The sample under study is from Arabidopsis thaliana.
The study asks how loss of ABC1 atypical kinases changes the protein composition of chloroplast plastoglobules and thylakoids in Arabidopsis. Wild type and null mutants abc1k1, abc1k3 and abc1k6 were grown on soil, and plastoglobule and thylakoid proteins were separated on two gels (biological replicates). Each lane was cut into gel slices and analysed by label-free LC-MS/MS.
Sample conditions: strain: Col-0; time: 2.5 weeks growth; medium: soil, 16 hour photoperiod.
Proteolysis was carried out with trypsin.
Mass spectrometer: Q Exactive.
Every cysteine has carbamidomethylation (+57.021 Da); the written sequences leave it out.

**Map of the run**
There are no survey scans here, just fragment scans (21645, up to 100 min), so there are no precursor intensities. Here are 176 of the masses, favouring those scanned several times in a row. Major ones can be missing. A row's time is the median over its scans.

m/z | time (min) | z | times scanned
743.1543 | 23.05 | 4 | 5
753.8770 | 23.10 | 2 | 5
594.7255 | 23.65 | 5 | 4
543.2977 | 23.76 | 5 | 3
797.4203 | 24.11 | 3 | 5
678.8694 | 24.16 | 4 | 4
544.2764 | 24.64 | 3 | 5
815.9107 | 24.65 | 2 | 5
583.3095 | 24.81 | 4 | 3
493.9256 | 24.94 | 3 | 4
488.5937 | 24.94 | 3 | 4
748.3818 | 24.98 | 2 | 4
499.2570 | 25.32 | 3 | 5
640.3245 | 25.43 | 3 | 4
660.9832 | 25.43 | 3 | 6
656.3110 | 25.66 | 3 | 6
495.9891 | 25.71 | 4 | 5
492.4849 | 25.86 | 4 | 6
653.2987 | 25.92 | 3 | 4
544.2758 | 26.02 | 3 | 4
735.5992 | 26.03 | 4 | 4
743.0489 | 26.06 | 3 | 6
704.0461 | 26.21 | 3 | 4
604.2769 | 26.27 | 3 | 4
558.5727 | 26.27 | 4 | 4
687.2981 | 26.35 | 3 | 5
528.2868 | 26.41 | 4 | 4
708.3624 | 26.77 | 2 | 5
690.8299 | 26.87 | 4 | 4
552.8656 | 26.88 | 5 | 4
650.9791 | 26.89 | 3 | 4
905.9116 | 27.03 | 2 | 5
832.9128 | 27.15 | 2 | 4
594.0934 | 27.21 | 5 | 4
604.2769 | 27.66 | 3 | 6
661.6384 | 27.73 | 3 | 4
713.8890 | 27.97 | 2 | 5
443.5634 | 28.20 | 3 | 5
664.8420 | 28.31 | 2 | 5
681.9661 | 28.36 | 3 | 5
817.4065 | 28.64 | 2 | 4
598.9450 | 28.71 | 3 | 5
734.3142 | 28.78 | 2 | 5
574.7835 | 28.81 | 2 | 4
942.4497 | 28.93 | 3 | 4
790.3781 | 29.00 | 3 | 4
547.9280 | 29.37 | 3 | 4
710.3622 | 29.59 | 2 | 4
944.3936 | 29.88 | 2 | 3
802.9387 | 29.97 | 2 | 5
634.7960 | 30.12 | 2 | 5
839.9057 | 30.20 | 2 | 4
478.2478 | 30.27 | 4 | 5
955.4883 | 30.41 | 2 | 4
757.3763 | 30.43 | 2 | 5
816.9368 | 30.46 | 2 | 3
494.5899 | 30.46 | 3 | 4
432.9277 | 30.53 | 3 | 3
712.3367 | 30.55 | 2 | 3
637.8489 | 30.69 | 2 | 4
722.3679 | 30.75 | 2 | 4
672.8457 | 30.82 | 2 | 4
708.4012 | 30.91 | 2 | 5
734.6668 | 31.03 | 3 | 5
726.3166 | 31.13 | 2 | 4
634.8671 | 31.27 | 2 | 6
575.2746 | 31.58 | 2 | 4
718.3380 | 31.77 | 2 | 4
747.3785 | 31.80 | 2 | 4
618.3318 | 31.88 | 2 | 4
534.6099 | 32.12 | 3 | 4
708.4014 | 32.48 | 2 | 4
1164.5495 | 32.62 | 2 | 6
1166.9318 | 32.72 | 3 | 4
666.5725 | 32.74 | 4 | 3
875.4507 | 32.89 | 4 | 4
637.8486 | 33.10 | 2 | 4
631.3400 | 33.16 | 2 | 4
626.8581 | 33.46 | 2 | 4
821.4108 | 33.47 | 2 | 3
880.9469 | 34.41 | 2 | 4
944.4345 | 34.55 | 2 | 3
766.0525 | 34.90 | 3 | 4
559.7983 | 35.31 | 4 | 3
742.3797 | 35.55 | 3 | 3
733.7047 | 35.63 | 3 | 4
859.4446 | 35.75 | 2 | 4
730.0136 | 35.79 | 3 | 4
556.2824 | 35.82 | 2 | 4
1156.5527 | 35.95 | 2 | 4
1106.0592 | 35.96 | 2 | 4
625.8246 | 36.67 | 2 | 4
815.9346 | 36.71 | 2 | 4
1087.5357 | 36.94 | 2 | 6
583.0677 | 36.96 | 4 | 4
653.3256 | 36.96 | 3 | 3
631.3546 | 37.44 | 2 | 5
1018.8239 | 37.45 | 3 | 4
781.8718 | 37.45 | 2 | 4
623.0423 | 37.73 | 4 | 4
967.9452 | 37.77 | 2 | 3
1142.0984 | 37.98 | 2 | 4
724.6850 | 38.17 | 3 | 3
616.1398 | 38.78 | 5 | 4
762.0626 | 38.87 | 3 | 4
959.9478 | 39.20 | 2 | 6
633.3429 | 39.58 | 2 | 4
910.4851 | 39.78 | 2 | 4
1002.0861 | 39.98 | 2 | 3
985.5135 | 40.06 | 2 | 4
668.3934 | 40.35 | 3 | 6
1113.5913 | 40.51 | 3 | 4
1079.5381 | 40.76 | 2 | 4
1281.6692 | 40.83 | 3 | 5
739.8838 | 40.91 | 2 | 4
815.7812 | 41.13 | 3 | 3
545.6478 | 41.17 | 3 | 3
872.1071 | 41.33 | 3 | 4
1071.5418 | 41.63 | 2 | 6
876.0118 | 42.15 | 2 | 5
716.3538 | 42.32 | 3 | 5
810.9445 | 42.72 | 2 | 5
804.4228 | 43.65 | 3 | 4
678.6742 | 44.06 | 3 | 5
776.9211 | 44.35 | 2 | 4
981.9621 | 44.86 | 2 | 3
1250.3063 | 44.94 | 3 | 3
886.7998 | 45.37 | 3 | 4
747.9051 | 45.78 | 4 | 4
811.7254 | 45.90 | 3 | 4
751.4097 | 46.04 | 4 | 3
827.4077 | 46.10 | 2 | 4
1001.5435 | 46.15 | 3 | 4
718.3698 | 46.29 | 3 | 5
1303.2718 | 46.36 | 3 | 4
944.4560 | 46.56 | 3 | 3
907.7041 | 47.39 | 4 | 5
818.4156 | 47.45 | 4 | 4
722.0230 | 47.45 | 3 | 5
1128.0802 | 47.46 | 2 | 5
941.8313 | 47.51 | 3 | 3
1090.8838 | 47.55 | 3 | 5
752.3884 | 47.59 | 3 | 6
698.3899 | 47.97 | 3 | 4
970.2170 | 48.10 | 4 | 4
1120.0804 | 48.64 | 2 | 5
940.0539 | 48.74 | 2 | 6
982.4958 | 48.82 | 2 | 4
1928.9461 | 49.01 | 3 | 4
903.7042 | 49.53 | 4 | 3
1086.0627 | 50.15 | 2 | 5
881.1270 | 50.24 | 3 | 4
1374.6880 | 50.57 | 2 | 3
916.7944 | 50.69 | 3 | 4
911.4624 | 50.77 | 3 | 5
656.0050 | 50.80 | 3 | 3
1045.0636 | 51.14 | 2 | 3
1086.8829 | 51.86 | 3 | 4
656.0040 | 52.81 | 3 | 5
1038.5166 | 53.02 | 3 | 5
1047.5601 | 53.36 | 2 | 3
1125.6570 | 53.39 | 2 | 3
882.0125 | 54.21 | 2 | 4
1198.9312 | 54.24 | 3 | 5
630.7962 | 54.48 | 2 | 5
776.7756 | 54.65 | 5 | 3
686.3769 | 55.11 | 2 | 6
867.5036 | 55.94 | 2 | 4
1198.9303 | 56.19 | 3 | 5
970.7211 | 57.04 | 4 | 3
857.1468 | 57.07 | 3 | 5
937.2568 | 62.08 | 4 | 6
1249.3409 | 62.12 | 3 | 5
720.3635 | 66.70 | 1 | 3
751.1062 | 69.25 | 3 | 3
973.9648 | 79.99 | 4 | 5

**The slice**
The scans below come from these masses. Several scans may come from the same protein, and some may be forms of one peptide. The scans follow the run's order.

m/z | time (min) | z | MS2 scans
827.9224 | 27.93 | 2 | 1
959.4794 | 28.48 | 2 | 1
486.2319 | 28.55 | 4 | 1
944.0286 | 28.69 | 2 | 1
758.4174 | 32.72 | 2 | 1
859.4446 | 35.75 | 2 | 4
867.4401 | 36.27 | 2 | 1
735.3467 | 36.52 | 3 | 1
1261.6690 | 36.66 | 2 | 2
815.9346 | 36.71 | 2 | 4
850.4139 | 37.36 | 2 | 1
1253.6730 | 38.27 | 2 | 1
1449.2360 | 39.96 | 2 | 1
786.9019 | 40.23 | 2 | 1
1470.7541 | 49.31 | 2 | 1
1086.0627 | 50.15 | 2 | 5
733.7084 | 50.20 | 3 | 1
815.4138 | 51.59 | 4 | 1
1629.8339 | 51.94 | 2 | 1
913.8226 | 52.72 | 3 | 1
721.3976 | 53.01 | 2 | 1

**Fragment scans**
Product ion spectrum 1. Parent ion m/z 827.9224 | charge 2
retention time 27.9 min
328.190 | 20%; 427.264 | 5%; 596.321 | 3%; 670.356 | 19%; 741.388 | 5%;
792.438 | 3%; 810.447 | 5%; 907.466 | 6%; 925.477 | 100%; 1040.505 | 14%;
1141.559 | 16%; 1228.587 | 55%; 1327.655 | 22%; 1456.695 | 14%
Possible sequences:
* VVEVSTDPSAPSRPVD | 0.99
Ions assigned: y6 = 670.356, y7 = 741.388, y9 = 925.477, y10 = 1040.505, y11 = 1141.559, y12 = 1228.587, y13 = 1327.655, y14 = 1456.695, b3 = 328.190, y9-H2O = 907.466, internal PSAPSR = 596.321

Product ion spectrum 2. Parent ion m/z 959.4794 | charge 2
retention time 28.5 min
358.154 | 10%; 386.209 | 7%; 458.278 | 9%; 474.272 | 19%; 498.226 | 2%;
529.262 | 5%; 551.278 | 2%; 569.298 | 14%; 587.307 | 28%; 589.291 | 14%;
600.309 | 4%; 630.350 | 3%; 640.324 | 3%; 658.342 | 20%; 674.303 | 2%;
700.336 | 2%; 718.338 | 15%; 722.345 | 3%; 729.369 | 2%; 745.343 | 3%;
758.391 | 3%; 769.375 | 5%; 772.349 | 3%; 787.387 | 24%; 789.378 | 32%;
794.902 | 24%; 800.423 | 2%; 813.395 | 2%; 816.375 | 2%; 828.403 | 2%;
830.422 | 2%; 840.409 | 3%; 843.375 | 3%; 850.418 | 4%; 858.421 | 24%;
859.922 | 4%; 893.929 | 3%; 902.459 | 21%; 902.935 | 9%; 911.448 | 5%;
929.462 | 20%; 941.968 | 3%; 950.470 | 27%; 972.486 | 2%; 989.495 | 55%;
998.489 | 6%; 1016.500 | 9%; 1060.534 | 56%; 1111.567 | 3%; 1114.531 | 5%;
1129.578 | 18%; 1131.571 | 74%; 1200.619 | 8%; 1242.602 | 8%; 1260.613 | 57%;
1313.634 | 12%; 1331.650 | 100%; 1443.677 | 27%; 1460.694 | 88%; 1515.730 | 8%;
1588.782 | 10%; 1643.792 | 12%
Possible sequences:
* LSEKEAEAASLAEDAQQK | 0.99
Ions assigned: y4 = 474.272, y5 = 589.291, y6 = 718.338, y7 = 789.378, y8 = 902.459, y9 = 989.495, y10 = 1060.534, y11 = 1131.571, y12 = 1260.613, y13 = 1331.650, y14 = 1460.694, y15 = 1588.782, y15^2 = 794.902, y17^2 = 902.935, b5 = 587.307, b6 = 658.342, b7 = 787.387, b8 = 858.421, b9 = 929.462, b10 = 1016.500, b11 = 1129.578, b12 = 1200.619, b15 = 1515.730, b16 = 1643.792, y3-NH3 = 386.209, y6-H2O = 700.336, y7-NH3 = 772.349, y11-NH3 = 1114.531, y12-H2O = 1242.602, y13-H2O = 1313.634, y14-NH3 = 1443.677, y14-NH3^2 = 722.345, y16-H2O^2 = 850.418, y17-H2O^2 = 893.929, b5-H2O = 569.298, b7-H2O = 769.375, b8-H2O = 840.409, b9-H2O = 911.448, b10-H2O = 998.489, b11-H2O = 1111.567, b16-H2O^2 = 813.395, a6 = 630.350, p-H2O^2 = 950.470

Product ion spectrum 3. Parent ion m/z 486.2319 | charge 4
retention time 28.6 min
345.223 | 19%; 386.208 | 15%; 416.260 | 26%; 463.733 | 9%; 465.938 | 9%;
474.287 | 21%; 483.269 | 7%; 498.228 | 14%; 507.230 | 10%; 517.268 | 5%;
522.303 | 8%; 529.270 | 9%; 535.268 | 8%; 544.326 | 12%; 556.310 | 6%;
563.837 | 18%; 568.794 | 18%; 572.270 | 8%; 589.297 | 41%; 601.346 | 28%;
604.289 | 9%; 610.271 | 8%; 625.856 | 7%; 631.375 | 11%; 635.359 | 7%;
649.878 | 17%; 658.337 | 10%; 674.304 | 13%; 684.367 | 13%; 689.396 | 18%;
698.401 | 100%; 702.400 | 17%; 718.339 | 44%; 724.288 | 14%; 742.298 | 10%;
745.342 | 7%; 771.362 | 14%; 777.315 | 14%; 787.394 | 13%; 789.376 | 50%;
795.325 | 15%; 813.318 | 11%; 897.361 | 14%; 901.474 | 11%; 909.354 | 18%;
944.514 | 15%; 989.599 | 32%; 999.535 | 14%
Possible sequences:
* LSEKEAEAASLAEDAQQK + an aluminium ion in place of three protons (+23.958 Da) (site open) | 0.40
* anything else | 0.60
Ions assigned: y5 = 589.297, y6 = 742.298, y7 = 813.318, y9^2 = 507.230, y17^3 = 610.271, b6 = 658.337, b7 = 787.394, y3-NH3 = 386.208, y5-NH3 = 572.270, y6-H2O = 724.288, y7-H2O = 795.325, y9-H2O^2 = 498.228

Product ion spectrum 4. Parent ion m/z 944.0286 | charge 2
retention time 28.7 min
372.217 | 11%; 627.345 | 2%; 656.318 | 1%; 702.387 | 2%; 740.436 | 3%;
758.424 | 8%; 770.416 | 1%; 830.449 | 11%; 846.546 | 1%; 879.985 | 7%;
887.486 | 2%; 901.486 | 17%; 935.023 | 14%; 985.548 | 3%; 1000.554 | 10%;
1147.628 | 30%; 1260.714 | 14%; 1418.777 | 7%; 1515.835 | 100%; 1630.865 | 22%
Possible sequences:
* KKDPGTIFVAGATGQAGIR | 0.99
Ions assigned: y7 = 702.387, y9 = 830.449, y10 = 901.486, y11 = 1000.554, y12 = 1147.628, y13 = 1260.714, y15 = 1418.777, y16 = 1515.835, y16^2 = 758.424, y17 = 1630.865, y18^2 = 879.985, b3 = 372.217, b6 = 627.345, b7 = 740.436, b8 = 887.486, p-H2O^2 = 935.023

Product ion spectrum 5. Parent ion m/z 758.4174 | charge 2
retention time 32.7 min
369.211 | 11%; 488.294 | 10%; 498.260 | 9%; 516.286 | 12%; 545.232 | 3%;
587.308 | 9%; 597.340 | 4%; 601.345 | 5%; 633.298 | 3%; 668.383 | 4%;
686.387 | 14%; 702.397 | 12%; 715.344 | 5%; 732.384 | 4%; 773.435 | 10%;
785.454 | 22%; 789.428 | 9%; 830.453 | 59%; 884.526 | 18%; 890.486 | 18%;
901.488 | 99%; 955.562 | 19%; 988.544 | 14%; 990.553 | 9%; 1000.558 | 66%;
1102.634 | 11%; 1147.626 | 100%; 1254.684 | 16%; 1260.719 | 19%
Relative to scan 4, the neutral mass is about 371.22 Da lighter. The peaks in common include that scan's y7, y9, y10, y11, y12 and y13. Moved by the same mass: that scan's b7 to 369.211 (b4 here).
Possible sequences:
* PGTIFVAGATGQAGIR | 0.99
Ions assigned: y6 = 601.345, y7 = 702.397, y8 = 773.435, y9 = 830.453, y10 = 901.488, y11 = 1000.558, y12 = 1147.626, y13 = 1260.719, b4 = 369.211, b5 = 516.286, b7 = 686.387, b6-H2O = 597.340, b7-H2O = 668.383

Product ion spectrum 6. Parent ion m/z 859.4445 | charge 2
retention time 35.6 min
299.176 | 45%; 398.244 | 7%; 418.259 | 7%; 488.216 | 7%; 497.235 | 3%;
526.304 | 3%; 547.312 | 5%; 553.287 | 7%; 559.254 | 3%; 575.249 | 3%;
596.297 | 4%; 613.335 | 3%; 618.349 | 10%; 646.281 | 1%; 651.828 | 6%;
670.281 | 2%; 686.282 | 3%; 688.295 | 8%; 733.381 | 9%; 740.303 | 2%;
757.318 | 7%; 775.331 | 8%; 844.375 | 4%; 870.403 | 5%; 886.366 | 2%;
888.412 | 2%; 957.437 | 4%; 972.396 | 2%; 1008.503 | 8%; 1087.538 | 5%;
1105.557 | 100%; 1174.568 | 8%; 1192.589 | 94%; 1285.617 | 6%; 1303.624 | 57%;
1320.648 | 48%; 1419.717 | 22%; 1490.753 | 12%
Possible sequences:
* LNAVQSPFQDAESIAK | 0.99
Ions assigned: y5 = 547.312, y6 = 618.349, y7 = 733.381, y9 = 1008.503, y10 = 1105.557, y10^2 = 553.287, y11 = 1192.589, y12 = 1320.648, y13 = 1419.717, y14 = 1490.753, b3 = 299.176, b4 = 398.244, b5 = 526.304, b6 = 613.335, y10-H2O = 1087.538, y11-H2O = 1174.568, y12-NH3 = 1303.624, y12-H2O^2 = 651.828, internal PFQD = 488.216, internal PFQDA = 559.254, internal PFQDAE = 688.295

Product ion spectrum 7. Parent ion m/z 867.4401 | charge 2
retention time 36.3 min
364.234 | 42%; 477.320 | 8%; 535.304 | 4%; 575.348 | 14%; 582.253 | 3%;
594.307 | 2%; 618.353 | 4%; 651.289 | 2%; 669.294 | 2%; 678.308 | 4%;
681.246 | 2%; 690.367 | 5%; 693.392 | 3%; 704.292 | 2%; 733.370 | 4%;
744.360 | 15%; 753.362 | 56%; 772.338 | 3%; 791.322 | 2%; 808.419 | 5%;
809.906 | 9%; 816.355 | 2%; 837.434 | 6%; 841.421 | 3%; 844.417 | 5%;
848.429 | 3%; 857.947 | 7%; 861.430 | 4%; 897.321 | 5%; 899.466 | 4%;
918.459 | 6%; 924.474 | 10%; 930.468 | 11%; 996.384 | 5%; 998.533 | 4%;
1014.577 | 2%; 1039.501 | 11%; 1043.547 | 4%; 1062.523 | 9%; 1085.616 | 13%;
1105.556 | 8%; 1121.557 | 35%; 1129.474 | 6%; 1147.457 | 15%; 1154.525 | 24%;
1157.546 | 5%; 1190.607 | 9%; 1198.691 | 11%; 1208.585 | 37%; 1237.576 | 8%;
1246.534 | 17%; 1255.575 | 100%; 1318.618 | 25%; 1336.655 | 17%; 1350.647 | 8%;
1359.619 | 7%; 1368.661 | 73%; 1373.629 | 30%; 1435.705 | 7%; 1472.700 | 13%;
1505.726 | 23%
Possible sequences:
* LNAVQSP[+15.9949]FQDAESIAK | 0.40
* anything else | 0.60
Ions assigned: y6 = 618.353, y7 = 733.370, y8 = 861.430, y10 = 1121.557, y11 = 1208.585, y12 = 1336.655, y13 = 1435.705, y8-NH3 = 844.417, y12-H2O = 1318.618

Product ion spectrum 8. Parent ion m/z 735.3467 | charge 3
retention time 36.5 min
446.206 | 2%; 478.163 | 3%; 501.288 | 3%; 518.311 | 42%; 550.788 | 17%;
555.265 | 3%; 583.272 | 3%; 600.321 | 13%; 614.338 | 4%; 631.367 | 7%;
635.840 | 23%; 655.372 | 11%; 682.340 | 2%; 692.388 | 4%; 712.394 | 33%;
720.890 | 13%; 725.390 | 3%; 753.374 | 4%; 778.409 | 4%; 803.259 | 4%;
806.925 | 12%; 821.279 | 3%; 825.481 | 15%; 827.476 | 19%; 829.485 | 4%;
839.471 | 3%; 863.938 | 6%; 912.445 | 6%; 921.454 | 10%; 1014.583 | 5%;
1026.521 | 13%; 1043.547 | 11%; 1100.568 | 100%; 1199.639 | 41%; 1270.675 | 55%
Possible sequences:
* DEREAM[+15.9949]EAGVGNIAIDGSEPK | 0.60
* anything else | 0.40
Ions assigned: y10 = 1043.547, y11 = 1100.568, y11^2 = 550.788, y12 = 1199.639, y12^2 = 600.321, y10-NH3 = 1026.521

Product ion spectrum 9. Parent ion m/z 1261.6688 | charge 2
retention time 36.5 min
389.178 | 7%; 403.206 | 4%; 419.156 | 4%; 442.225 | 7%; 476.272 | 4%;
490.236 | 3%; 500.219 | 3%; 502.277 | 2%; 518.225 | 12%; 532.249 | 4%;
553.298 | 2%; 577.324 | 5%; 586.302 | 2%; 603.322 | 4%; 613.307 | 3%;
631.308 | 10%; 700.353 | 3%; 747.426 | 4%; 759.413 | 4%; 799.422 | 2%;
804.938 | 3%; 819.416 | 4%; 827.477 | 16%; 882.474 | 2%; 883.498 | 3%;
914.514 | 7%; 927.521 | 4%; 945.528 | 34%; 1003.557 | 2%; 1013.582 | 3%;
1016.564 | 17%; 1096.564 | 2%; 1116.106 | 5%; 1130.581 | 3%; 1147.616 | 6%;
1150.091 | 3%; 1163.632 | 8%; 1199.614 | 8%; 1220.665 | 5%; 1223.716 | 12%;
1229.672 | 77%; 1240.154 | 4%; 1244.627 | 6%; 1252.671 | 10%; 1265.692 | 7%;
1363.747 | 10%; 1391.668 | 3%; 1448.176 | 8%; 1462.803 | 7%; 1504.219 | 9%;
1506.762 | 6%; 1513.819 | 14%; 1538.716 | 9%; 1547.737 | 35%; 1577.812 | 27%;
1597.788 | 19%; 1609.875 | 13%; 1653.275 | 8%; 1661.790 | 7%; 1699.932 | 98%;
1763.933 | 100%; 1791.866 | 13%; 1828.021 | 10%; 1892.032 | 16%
Possible sequences:
* VETGMIKPGM[+15.9949]VVTFAPTGLTTEVK | 0.99
Ions assigned: y4 = 476.272, y5 = 577.324, y7 = 747.426, y9 = 945.528, y10 = 1016.564, y11 = 1163.632, y13 = 1363.747, y14 = 1462.803, y15 = 1609.875, y17 = 1763.933, y17^2 = 882.474, y18 = 1892.032, y22^2 = 1147.616, b5 = 518.225, b6 = 631.308, b7 = 759.413, b14 = 1506.762, b15 = 1577.812, y9-H2O = 927.521, y17-CH4SO = 1699.932, y18-CH4SO = 1828.021, b5-H2O = 500.219, b6-H2O = 613.307, b15-CH4SO = 1513.819, b22-NH3^2 = 1130.581, a5 = 490.236, a6 = 603.322, p-CH4SO^2 = 1229.672, p-H2O^2 = 1252.671

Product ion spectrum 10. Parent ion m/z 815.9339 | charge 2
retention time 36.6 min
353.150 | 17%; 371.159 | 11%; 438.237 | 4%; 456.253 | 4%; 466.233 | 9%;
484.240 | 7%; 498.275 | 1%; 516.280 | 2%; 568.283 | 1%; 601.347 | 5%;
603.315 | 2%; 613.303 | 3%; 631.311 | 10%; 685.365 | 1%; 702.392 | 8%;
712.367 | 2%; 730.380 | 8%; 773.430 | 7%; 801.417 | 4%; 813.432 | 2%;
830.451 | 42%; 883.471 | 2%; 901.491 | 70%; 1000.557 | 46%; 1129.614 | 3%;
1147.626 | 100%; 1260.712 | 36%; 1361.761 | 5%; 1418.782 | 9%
Against scan 5, the neutral mass is about 115.03 Da heavier. Recurring here: that scan's y6, y7, y8, y9, y10, y11, y12 and y13. Moved by the same mass: that scan's b4 to 484.240 (b5 here), b5 to 631.311 (b6 here), b7 to 801.417 (b8 here).
Possible sequences:
* DPGTIFVAGATGQAGIR | 0.99
Ions assigned: y6 = 601.347, y7 = 702.392, y8 = 773.430, y9 = 830.451, y10 = 901.491, y11 = 1000.557, y12 = 1147.626, y13 = 1260.712, y14 = 1361.761, y15 = 1418.782, b4 = 371.159, b5 = 484.240, b6 = 631.311, b7 = 730.380, b8 = 801.417, y7-NH3 = 685.365, y9-NH3 = 813.432, y10-H2O = 883.471, y12-H2O = 1129.614, b4-H2O = 353.150, b5-H2O = 466.233, b6-H2O = 613.303, b7-H2O = 712.367, a6 = 603.315, internal PGTIF = 516.280

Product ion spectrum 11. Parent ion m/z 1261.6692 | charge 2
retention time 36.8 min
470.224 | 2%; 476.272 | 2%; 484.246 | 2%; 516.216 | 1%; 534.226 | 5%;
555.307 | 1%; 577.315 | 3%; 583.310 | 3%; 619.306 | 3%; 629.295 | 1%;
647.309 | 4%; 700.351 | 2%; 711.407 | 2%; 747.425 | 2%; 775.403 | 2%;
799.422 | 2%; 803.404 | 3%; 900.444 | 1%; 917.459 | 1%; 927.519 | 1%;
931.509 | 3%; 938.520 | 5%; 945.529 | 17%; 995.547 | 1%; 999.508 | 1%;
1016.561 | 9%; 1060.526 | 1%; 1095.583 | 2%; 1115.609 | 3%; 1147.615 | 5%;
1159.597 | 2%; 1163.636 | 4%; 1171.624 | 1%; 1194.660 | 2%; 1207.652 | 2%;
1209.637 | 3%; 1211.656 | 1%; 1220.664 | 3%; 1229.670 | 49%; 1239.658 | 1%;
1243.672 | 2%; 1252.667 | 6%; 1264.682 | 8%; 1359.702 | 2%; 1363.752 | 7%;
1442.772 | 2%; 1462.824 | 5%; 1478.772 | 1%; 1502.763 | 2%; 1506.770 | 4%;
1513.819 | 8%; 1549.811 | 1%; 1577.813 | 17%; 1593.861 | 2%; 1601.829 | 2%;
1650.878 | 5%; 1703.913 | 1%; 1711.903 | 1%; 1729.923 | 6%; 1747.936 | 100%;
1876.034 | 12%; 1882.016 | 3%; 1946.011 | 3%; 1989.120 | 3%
Same precursor as scan 9 and at about the same time. A modification may sit on another residue here, which would move the fragments between the two sites. The peaks in common include that scan's y5, y7, y9, y10, y11, y13, y14 and y22^2.
Possible sequences:
* VETGM[+15.9949]IKPGMVVTFAPTGLTTEVK | 0.99
Ions assigned: y4 = 476.272, y5 = 577.315, y7 = 747.425, y9 = 945.529, y10 = 1016.561, y11 = 1163.636, y12 = 1264.682, y13 = 1363.752, y14 = 1462.824, y15 = 1593.861, y16 = 1650.878, y17 = 1747.936, y18 = 1876.034, y18^2 = 938.520, y19 = 1989.120, y22^2 = 1147.615, b5 = 534.226, b6 = 647.309, b7 = 775.403, b10 = 1060.526, b11 = 1159.597, b13 = 1359.702, b14 = 1506.770, b15 = 1577.813, b19 = 1946.011, y9-H2O = 927.519, y17-H2O = 1729.923, y22-CH4SO^2 = 1115.609, b5-CH4SO = 470.224, b5-H2O = 516.216, b6-CH4SO = 583.310, b6-H2O = 629.295, b7-CH4SO = 711.407, b12-CH4SO = 1194.660, b14-CH4SO = 1442.772, b15-CH4SO = 1513.819, b19-CH4SO = 1882.016, a14 = 1478.772, a15 = 1549.811, p-CH4SO^2 = 1229.670, p-H2O^2 = 1252.667

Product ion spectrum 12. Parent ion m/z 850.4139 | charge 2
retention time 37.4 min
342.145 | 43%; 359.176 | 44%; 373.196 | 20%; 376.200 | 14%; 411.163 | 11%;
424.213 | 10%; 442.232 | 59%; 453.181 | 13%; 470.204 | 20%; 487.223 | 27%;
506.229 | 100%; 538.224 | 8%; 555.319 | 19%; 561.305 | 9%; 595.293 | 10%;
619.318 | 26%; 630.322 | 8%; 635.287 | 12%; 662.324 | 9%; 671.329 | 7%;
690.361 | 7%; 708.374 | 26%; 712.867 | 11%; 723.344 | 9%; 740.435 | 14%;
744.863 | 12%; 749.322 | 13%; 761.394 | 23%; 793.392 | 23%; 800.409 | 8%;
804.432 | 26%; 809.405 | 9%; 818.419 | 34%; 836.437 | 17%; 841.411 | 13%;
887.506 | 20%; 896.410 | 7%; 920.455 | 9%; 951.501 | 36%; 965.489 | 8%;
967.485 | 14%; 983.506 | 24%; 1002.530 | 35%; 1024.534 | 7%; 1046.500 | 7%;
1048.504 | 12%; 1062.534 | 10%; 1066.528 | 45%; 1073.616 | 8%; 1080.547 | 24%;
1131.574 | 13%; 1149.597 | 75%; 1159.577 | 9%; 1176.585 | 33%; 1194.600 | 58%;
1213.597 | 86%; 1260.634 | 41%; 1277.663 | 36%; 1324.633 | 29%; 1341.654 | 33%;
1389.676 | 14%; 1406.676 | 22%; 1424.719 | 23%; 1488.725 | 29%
Possible sequences:
* NPFQFDFGKLPDM[+15.9949]K | 0.99
Ions assigned: y4 = 506.229, y5 = 619.318, y7 = 804.432, y8 = 951.501, y9 = 1066.528, y10 = 1213.597, y11 = 1341.654, y11^2 = 671.329, y12 = 1488.725, y12^2 = 744.863, y13^2 = 793.392, b3 = 359.176, b6 = 749.322, b10 = 1194.600, b12 = 1406.676, y4-CH4SO = 442.232, y5-CH4SO = 555.319, y7-CH4SO = 740.435, y8-CH4SO = 887.506, y9-CH4SO = 1002.530, y10-CH4SO = 1149.597, y11-CH4SO = 1277.663, y11-NH3 = 1324.633, y11-H2O^2 = 662.324, y12-CH4SO = 1424.719, y12-CH4SO^2 = 712.867, y13-CH4SO^2 = 761.394, b3-NH3 = 342.145, b4-NH3 = 470.204, b10-H2O = 1176.585, p-CH4SO^2 = 818.419, p-H2O^2 = 841.411, internal PFQFD = 635.287

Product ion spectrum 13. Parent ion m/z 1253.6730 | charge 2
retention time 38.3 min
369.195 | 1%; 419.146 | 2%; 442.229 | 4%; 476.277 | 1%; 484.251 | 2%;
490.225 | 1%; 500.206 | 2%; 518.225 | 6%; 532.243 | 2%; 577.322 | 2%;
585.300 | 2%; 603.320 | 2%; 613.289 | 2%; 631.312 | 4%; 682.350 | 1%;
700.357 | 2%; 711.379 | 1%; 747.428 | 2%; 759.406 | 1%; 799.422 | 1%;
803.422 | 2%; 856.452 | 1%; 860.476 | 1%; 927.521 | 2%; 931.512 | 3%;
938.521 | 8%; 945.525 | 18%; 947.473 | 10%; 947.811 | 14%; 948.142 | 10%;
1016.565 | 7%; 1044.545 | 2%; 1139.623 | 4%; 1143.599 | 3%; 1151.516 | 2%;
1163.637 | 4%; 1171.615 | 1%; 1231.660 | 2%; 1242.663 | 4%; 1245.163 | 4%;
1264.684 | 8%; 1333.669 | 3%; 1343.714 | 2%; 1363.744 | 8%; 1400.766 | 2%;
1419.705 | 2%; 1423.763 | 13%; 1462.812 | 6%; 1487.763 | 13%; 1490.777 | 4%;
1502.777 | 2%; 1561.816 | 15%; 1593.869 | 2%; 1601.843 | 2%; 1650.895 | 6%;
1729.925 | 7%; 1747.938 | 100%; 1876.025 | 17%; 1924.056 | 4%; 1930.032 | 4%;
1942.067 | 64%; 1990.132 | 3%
Against scan 9, this peptide measures about 15.99 Da lighter. Shared peaks include scan 9's y4, y5, y7, y9, y10, y11, y13 and y14. Shifted by that mass: that scan's b14 to 1490.777, b15 to 1561.816, y15 to 1593.869, y17 to 1747.938, y18 to 1876.025.
Possible sequences:
* VETGMIKPGMVVTFAPTGLTTEVK | 0.99
Ions assigned: y4 = 476.277, y5 = 577.322, y7 = 747.428, y9 = 945.525, y10 = 1016.565, y11 = 1163.637, y12 = 1264.684, y13 = 1363.744, y14 = 1462.812, y15 = 1593.869, y16 = 1650.895, y17 = 1747.938, y18 = 1876.025, y18^2 = 938.521, y22^2 = 1139.623, b5 = 518.225, b6 = 631.312, b7 = 759.406, b8 = 856.452, b11 = 1143.599, b12 = 1242.663, b13 = 1343.714, b14 = 1490.777, b15 = 1561.816, b19 = 1930.032, y9-H2O = 927.521, y17-H2O = 1729.925, b23-H2O^2 = 1171.615, a6 = 603.320, p-NH3^2 = 1245.163

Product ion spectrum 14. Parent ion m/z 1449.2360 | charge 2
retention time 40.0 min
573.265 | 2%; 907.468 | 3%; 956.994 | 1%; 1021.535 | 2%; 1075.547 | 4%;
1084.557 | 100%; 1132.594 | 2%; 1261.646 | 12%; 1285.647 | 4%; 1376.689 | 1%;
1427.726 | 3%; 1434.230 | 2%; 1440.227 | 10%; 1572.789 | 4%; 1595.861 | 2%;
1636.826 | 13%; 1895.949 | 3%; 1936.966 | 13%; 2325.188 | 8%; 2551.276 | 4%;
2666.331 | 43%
Possible sequences:
* VVEVSTDPSAPSRPVDELFSVIPEDGR | 0.90
Ions assigned: y5 = 573.265, y10 = 1132.594, y11 = 1261.646, y12 = 1376.689, y14 = 1572.789, y17^2 = 956.994, y20^2 = 1084.557, y24^2 = 1285.647, b16 = 1636.826, b22 = 2325.188, b24 = 2551.276, b25 = 2666.331, y17-NH3 = 1895.949, y20-H2O^2 = 1075.547, p-H2O^2 = 1440.227

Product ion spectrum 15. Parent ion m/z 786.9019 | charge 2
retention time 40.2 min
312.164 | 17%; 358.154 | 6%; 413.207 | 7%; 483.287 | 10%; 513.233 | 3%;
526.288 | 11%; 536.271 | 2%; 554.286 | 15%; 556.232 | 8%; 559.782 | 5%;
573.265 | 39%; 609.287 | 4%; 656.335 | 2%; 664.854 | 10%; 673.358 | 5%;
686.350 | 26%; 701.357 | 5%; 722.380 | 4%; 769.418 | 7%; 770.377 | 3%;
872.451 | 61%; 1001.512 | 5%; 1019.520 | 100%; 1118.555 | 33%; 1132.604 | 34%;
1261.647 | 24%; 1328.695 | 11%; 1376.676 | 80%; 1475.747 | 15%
Relative to scan 14, the neutral mass is about 1324.67 Da lighter. Recurring here: scan 14's y5, y10, y11 and y12.
Possible sequences:
* PVDELFSVIPEDGR | 0.99
Ions assigned: y5 = 573.265, y6 = 686.350, y8 = 872.451, y9 = 1019.520, y10 = 1132.604, y11 = 1261.647, y12 = 1376.676, y13 = 1475.747, b5 = 554.286, b6 = 701.357, y9-H2O = 1001.512, b5-H2O = 536.271, b7-H2O = 770.377, a5 = 526.288, a6 = 673.358

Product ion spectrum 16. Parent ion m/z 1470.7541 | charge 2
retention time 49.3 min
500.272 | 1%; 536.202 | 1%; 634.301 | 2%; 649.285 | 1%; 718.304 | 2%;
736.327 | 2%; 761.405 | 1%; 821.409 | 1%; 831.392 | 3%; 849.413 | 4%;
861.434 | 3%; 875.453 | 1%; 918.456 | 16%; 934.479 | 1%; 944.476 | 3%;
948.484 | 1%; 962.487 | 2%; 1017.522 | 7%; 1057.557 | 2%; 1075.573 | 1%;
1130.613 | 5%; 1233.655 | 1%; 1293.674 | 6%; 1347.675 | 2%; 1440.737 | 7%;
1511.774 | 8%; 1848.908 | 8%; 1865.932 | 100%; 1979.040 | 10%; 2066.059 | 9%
Possible sequences:
* LILSGEFDSLPEQAFYLVGNIDEATAK | 0.90
Ions assigned: y6 = 634.301, y8 = 861.434, y9 = 918.456, y10 = 1017.522, y11 = 1130.613, y12 = 1293.674, y13 = 1440.737, y14 = 1511.774, y17 = 1865.932, y18 = 1979.040, y19 = 2066.059, b8 = 875.453, b9 = 962.487, b10 = 1075.573, y17-NH3 = 1848.908, b9-H2O = 944.476, b10-H2O = 1057.557

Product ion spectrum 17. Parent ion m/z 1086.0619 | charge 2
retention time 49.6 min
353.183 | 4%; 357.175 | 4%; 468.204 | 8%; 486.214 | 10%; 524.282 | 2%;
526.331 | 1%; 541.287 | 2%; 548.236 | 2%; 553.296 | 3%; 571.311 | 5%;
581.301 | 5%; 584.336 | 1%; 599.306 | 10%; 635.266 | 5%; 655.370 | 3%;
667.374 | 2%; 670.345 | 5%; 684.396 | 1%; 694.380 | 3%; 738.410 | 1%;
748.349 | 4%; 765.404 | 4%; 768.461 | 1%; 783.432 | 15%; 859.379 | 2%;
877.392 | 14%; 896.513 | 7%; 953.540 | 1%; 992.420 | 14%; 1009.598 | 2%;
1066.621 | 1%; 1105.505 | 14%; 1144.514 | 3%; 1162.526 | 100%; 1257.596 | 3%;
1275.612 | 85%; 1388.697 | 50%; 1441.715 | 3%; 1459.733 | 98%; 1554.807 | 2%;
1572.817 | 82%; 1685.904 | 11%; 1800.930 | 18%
Possible sequences:
* ELQDIIAILGLDELSEEDR | 0.99
Ions assigned: y4 = 548.236, y5 = 635.266, y6 = 748.349, y7 = 877.392, y8 = 992.420, y9 = 1105.505, y10 = 1162.526, y11 = 1275.612, y12 = 1388.697, y13 = 1459.733, y14 = 1572.817, y15 = 1685.904, y16 = 1800.930, b5 = 599.306, b7 = 783.432, b8 = 896.513, b9 = 1009.598, b10 = 1066.621, y7-H2O = 859.379, y10-H2O = 1144.514, y11-H2O = 1257.596, y13-H2O = 1441.715, y14-H2O = 1554.807, b3-H2O = 353.183, b5-H2O = 581.301, b6-H2O = 694.380, a5 = 571.311, internal LQD = 357.175

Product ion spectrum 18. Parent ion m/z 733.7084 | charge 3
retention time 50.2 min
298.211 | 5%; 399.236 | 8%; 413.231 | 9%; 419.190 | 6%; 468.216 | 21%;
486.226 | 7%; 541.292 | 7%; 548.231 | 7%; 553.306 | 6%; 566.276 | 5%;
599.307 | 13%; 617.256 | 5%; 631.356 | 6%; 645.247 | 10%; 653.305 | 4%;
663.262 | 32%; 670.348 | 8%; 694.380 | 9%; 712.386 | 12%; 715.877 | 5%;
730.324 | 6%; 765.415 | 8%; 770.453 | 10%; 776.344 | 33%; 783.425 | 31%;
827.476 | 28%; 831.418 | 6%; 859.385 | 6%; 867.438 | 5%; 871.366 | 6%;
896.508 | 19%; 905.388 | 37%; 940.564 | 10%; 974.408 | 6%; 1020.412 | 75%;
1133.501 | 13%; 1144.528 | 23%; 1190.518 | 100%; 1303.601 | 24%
Relative to scan 17, this peptide measures about 27.99 Da heavier. Shared peaks include that scan's b5, b7, b8 and y4. Shifted by that mass: scan 17's y5 to 663.262, y6 to 776.344, y7 to 905.388, y8 to 1020.412, y9 to 1133.501.
Possible sequences:
* ELQDIIAILGLDELS[+27.9949]EEDR | 0.90
Ions assigned: y3 = 419.190, y4 = 548.231, y5 = 663.262, y6 = 776.344, y7 = 905.388, y8 = 1020.412, y9 = 1133.501, y10 = 1190.518, y11 = 1303.601, b4 = 486.226, b5 = 599.307, b6 = 712.386, b7 = 783.425, b8 = 896.508, y5-H2O = 645.247, b4-H2O = 468.216, b6-H2O = 694.380, b7-H2O = 765.415, internal IIA = 298.211

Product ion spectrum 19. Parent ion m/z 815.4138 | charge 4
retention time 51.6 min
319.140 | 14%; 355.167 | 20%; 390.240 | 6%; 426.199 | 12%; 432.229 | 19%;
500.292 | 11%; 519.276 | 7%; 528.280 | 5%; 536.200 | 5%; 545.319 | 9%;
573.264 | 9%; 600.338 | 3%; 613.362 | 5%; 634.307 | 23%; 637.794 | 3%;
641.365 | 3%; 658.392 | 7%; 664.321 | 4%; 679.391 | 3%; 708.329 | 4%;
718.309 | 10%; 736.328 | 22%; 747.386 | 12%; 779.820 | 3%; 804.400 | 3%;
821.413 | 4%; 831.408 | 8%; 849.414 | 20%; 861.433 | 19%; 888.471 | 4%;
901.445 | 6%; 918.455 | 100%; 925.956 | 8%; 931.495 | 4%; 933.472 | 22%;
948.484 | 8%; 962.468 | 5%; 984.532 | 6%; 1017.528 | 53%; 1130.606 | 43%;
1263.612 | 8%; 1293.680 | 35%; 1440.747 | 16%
Compared with scan 16, the neutral mass is about 318.13 Da heavier. The peaks in common include scan 16's y6, y8, y9, y10, y11, y12 and y13.
Possible sequences:
* GFNLILSGEFDSLPEQAFYLVGNIDEATAK | 0.99
Ions assigned: y4 = 390.240, y5 = 519.276, y6 = 634.307, y7 = 747.386, y8 = 861.433, y9 = 918.455, y10 = 1017.528, y11 = 1130.606, y12 = 1293.680, y13 = 1440.747, y17^2 = 933.472, b3 = 319.140, b4 = 432.229, b5 = 545.319, b6 = 658.392, b9 = 931.495, b5-NH3 = 528.280, b6-NH3 = 641.365, b12-NH3 = 1263.612, internal PEQA = 426.199, internal PEQAFY = 736.328

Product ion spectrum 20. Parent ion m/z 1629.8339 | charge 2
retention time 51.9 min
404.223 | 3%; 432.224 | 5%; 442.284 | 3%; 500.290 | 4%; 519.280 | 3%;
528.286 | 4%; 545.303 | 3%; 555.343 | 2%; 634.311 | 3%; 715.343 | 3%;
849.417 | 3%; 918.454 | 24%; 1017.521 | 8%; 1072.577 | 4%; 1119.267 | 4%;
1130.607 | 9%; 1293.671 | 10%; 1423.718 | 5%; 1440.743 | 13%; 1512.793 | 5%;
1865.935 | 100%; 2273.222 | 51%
Same neutral mass as scan 19, at another charge and at about the same time. Shared peaks include that scan's b4, y5, y6, y9, y10, y11, y12 and y13.
Possible sequences:
* GFNLILSGEFDSLPEQAFYLVGNIDEATAK | 0.90
Ions assigned: y5 = 519.280, y6 = 634.311, y9 = 918.454, y10 = 1017.521, y11 = 1130.607, y12 = 1293.671, y13 = 1440.743, y17 = 1865.935, b4 = 432.224, b5 = 545.303, y13-NH3 = 1423.718, b5-NH3 = 528.286

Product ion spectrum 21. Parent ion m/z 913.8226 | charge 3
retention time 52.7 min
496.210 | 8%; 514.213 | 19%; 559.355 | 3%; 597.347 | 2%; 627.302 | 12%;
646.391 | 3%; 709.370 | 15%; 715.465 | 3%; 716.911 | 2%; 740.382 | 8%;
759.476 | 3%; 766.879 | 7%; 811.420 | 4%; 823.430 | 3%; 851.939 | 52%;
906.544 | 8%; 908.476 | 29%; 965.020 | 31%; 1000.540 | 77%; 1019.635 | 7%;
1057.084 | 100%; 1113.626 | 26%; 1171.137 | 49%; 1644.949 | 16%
Possible sequences:
* [+27.9949]-ELQDIIAILGLDELSEEDRLTVAR | 0.80
* anything else | 0.20
Ions assigned: y5 = 559.355, y6 = 715.465, y12^2 = 709.370, y13^2 = 766.879, y14^2 = 823.430, y15^2 = 851.939, y16^2 = 908.476, y17^2 = 965.020, y18^2 = 1000.540, y19^2 = 1057.084, y20^2 = 1113.626, y21^2 = 1171.137, b4 = 514.213, b5 = 627.302, b6 = 740.382, b7 = 811.420, b4-H2O = 496.210

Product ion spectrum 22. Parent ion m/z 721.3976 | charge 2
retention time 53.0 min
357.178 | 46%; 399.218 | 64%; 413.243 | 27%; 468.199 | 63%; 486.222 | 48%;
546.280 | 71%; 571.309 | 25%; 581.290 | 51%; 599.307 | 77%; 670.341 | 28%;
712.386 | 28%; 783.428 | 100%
Relative to scan 17, the neutral mass is about 729.33 Da lighter. The peaks in common include that scan's b5 and b7. Moved by the same mass: that scan's y11 to 546.280 (y5 here).
Possible sequences:
* ELQDIIAILGLDE | 0.90
Ions assigned: y5 = 546.280, b4 = 486.222, b5 = 599.307, b6 = 712.386, b7 = 783.428, b5-H2O = 581.290, a5 = 571.309, internal LQD = 357.178, internal DIIA = 413.243

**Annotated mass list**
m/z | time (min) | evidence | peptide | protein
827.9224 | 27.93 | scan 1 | VVEVSTDPSAPSRPVD | PTAC16
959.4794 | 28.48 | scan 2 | LSEKEAEAASLAEDAQQK | PTAC16
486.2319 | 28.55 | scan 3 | LSEKEAEAASLAEDAQQK plus an aluminium ion in place of three protons (+23.958 Da), site not determined (only a guess) | PTAC16, if the peptide is right
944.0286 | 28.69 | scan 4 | KKDPGTIFVAGATGQAGIR | PTAC16
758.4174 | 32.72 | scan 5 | PGTIFVAGATGQAGIR | PTAC16
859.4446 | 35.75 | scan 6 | LNAVQSPFQDAESIAK | PTAC16
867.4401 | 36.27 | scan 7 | LNAVQSP[+15.9949]FQDAESIAK (only a guess) | PTAC16, if the peptide is right
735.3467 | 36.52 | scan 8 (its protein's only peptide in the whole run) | DEREAM[+15.9949]EAGVGNIAIDGSEPK (uncertain) | non-specific serine/threonine protein kinase (A0A5S9XIP6), if the peptide is right (rests on one peptide)
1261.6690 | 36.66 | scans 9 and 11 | VETGM[+15.9949]IKPGMVVTFAPTGLTTEVK | A1
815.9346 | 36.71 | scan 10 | DPGTIFVAGATGQAGIR | PTAC16
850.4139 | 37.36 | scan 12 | NPFQFDFGKLPDM[+15.9949]K | PTAC16
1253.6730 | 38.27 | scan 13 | VETGMIKPGMVVTFAPTGLTTEVK | A1
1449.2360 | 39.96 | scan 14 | VVEVSTDPSAPSRPVDELFSVIPEDGR | PTAC16
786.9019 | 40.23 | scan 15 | PVDELFSVIPEDGR | PTAC16
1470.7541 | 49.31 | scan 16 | LILSGEFDSLPEQAFYLVGNIDEATAK | atpB
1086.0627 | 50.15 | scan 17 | ELQDIIAILGLDELSEEDR | atpB
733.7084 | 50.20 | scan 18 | ELQDIIAILGLDELS[+27.9949]EEDR | atpB
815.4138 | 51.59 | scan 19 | GFNLILSGEFDSLPEQAFYLVGNIDEATAK | atpB
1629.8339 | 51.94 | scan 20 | GFNLILSGEFDSLPEQAFYLVGNIDEATAK | atpB
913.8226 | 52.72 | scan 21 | [+27.9949]-ELQDIIAILGLDELSEEDRLTVAR (uncertain) | atpB, if the peptide is right
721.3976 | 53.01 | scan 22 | ELQDIIAILGLDE | atpB

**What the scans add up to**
- Scans 1, 2, 4, 5, 6, 10, 12, 14 and 15: 9 peptides of Protein PLASTID TRANSCRIPTIONALLY ACTIVE 16, chloroplastic (PTAC16, Q9STF2). These scans cover residues 55-68, 88-106, 149-164, 319-345 and 386-403 of its 510 residues. Scans 3 and 7 may belong here too.
- Scans 16, 17, 18, 19, 20 and 22: 4 peptides of ATP synthase subunit beta, chloroplastic (atpB, P19366). These scans cover residues 400-418 and 457-486 of its 498 residues. Scan 21 may belong here too.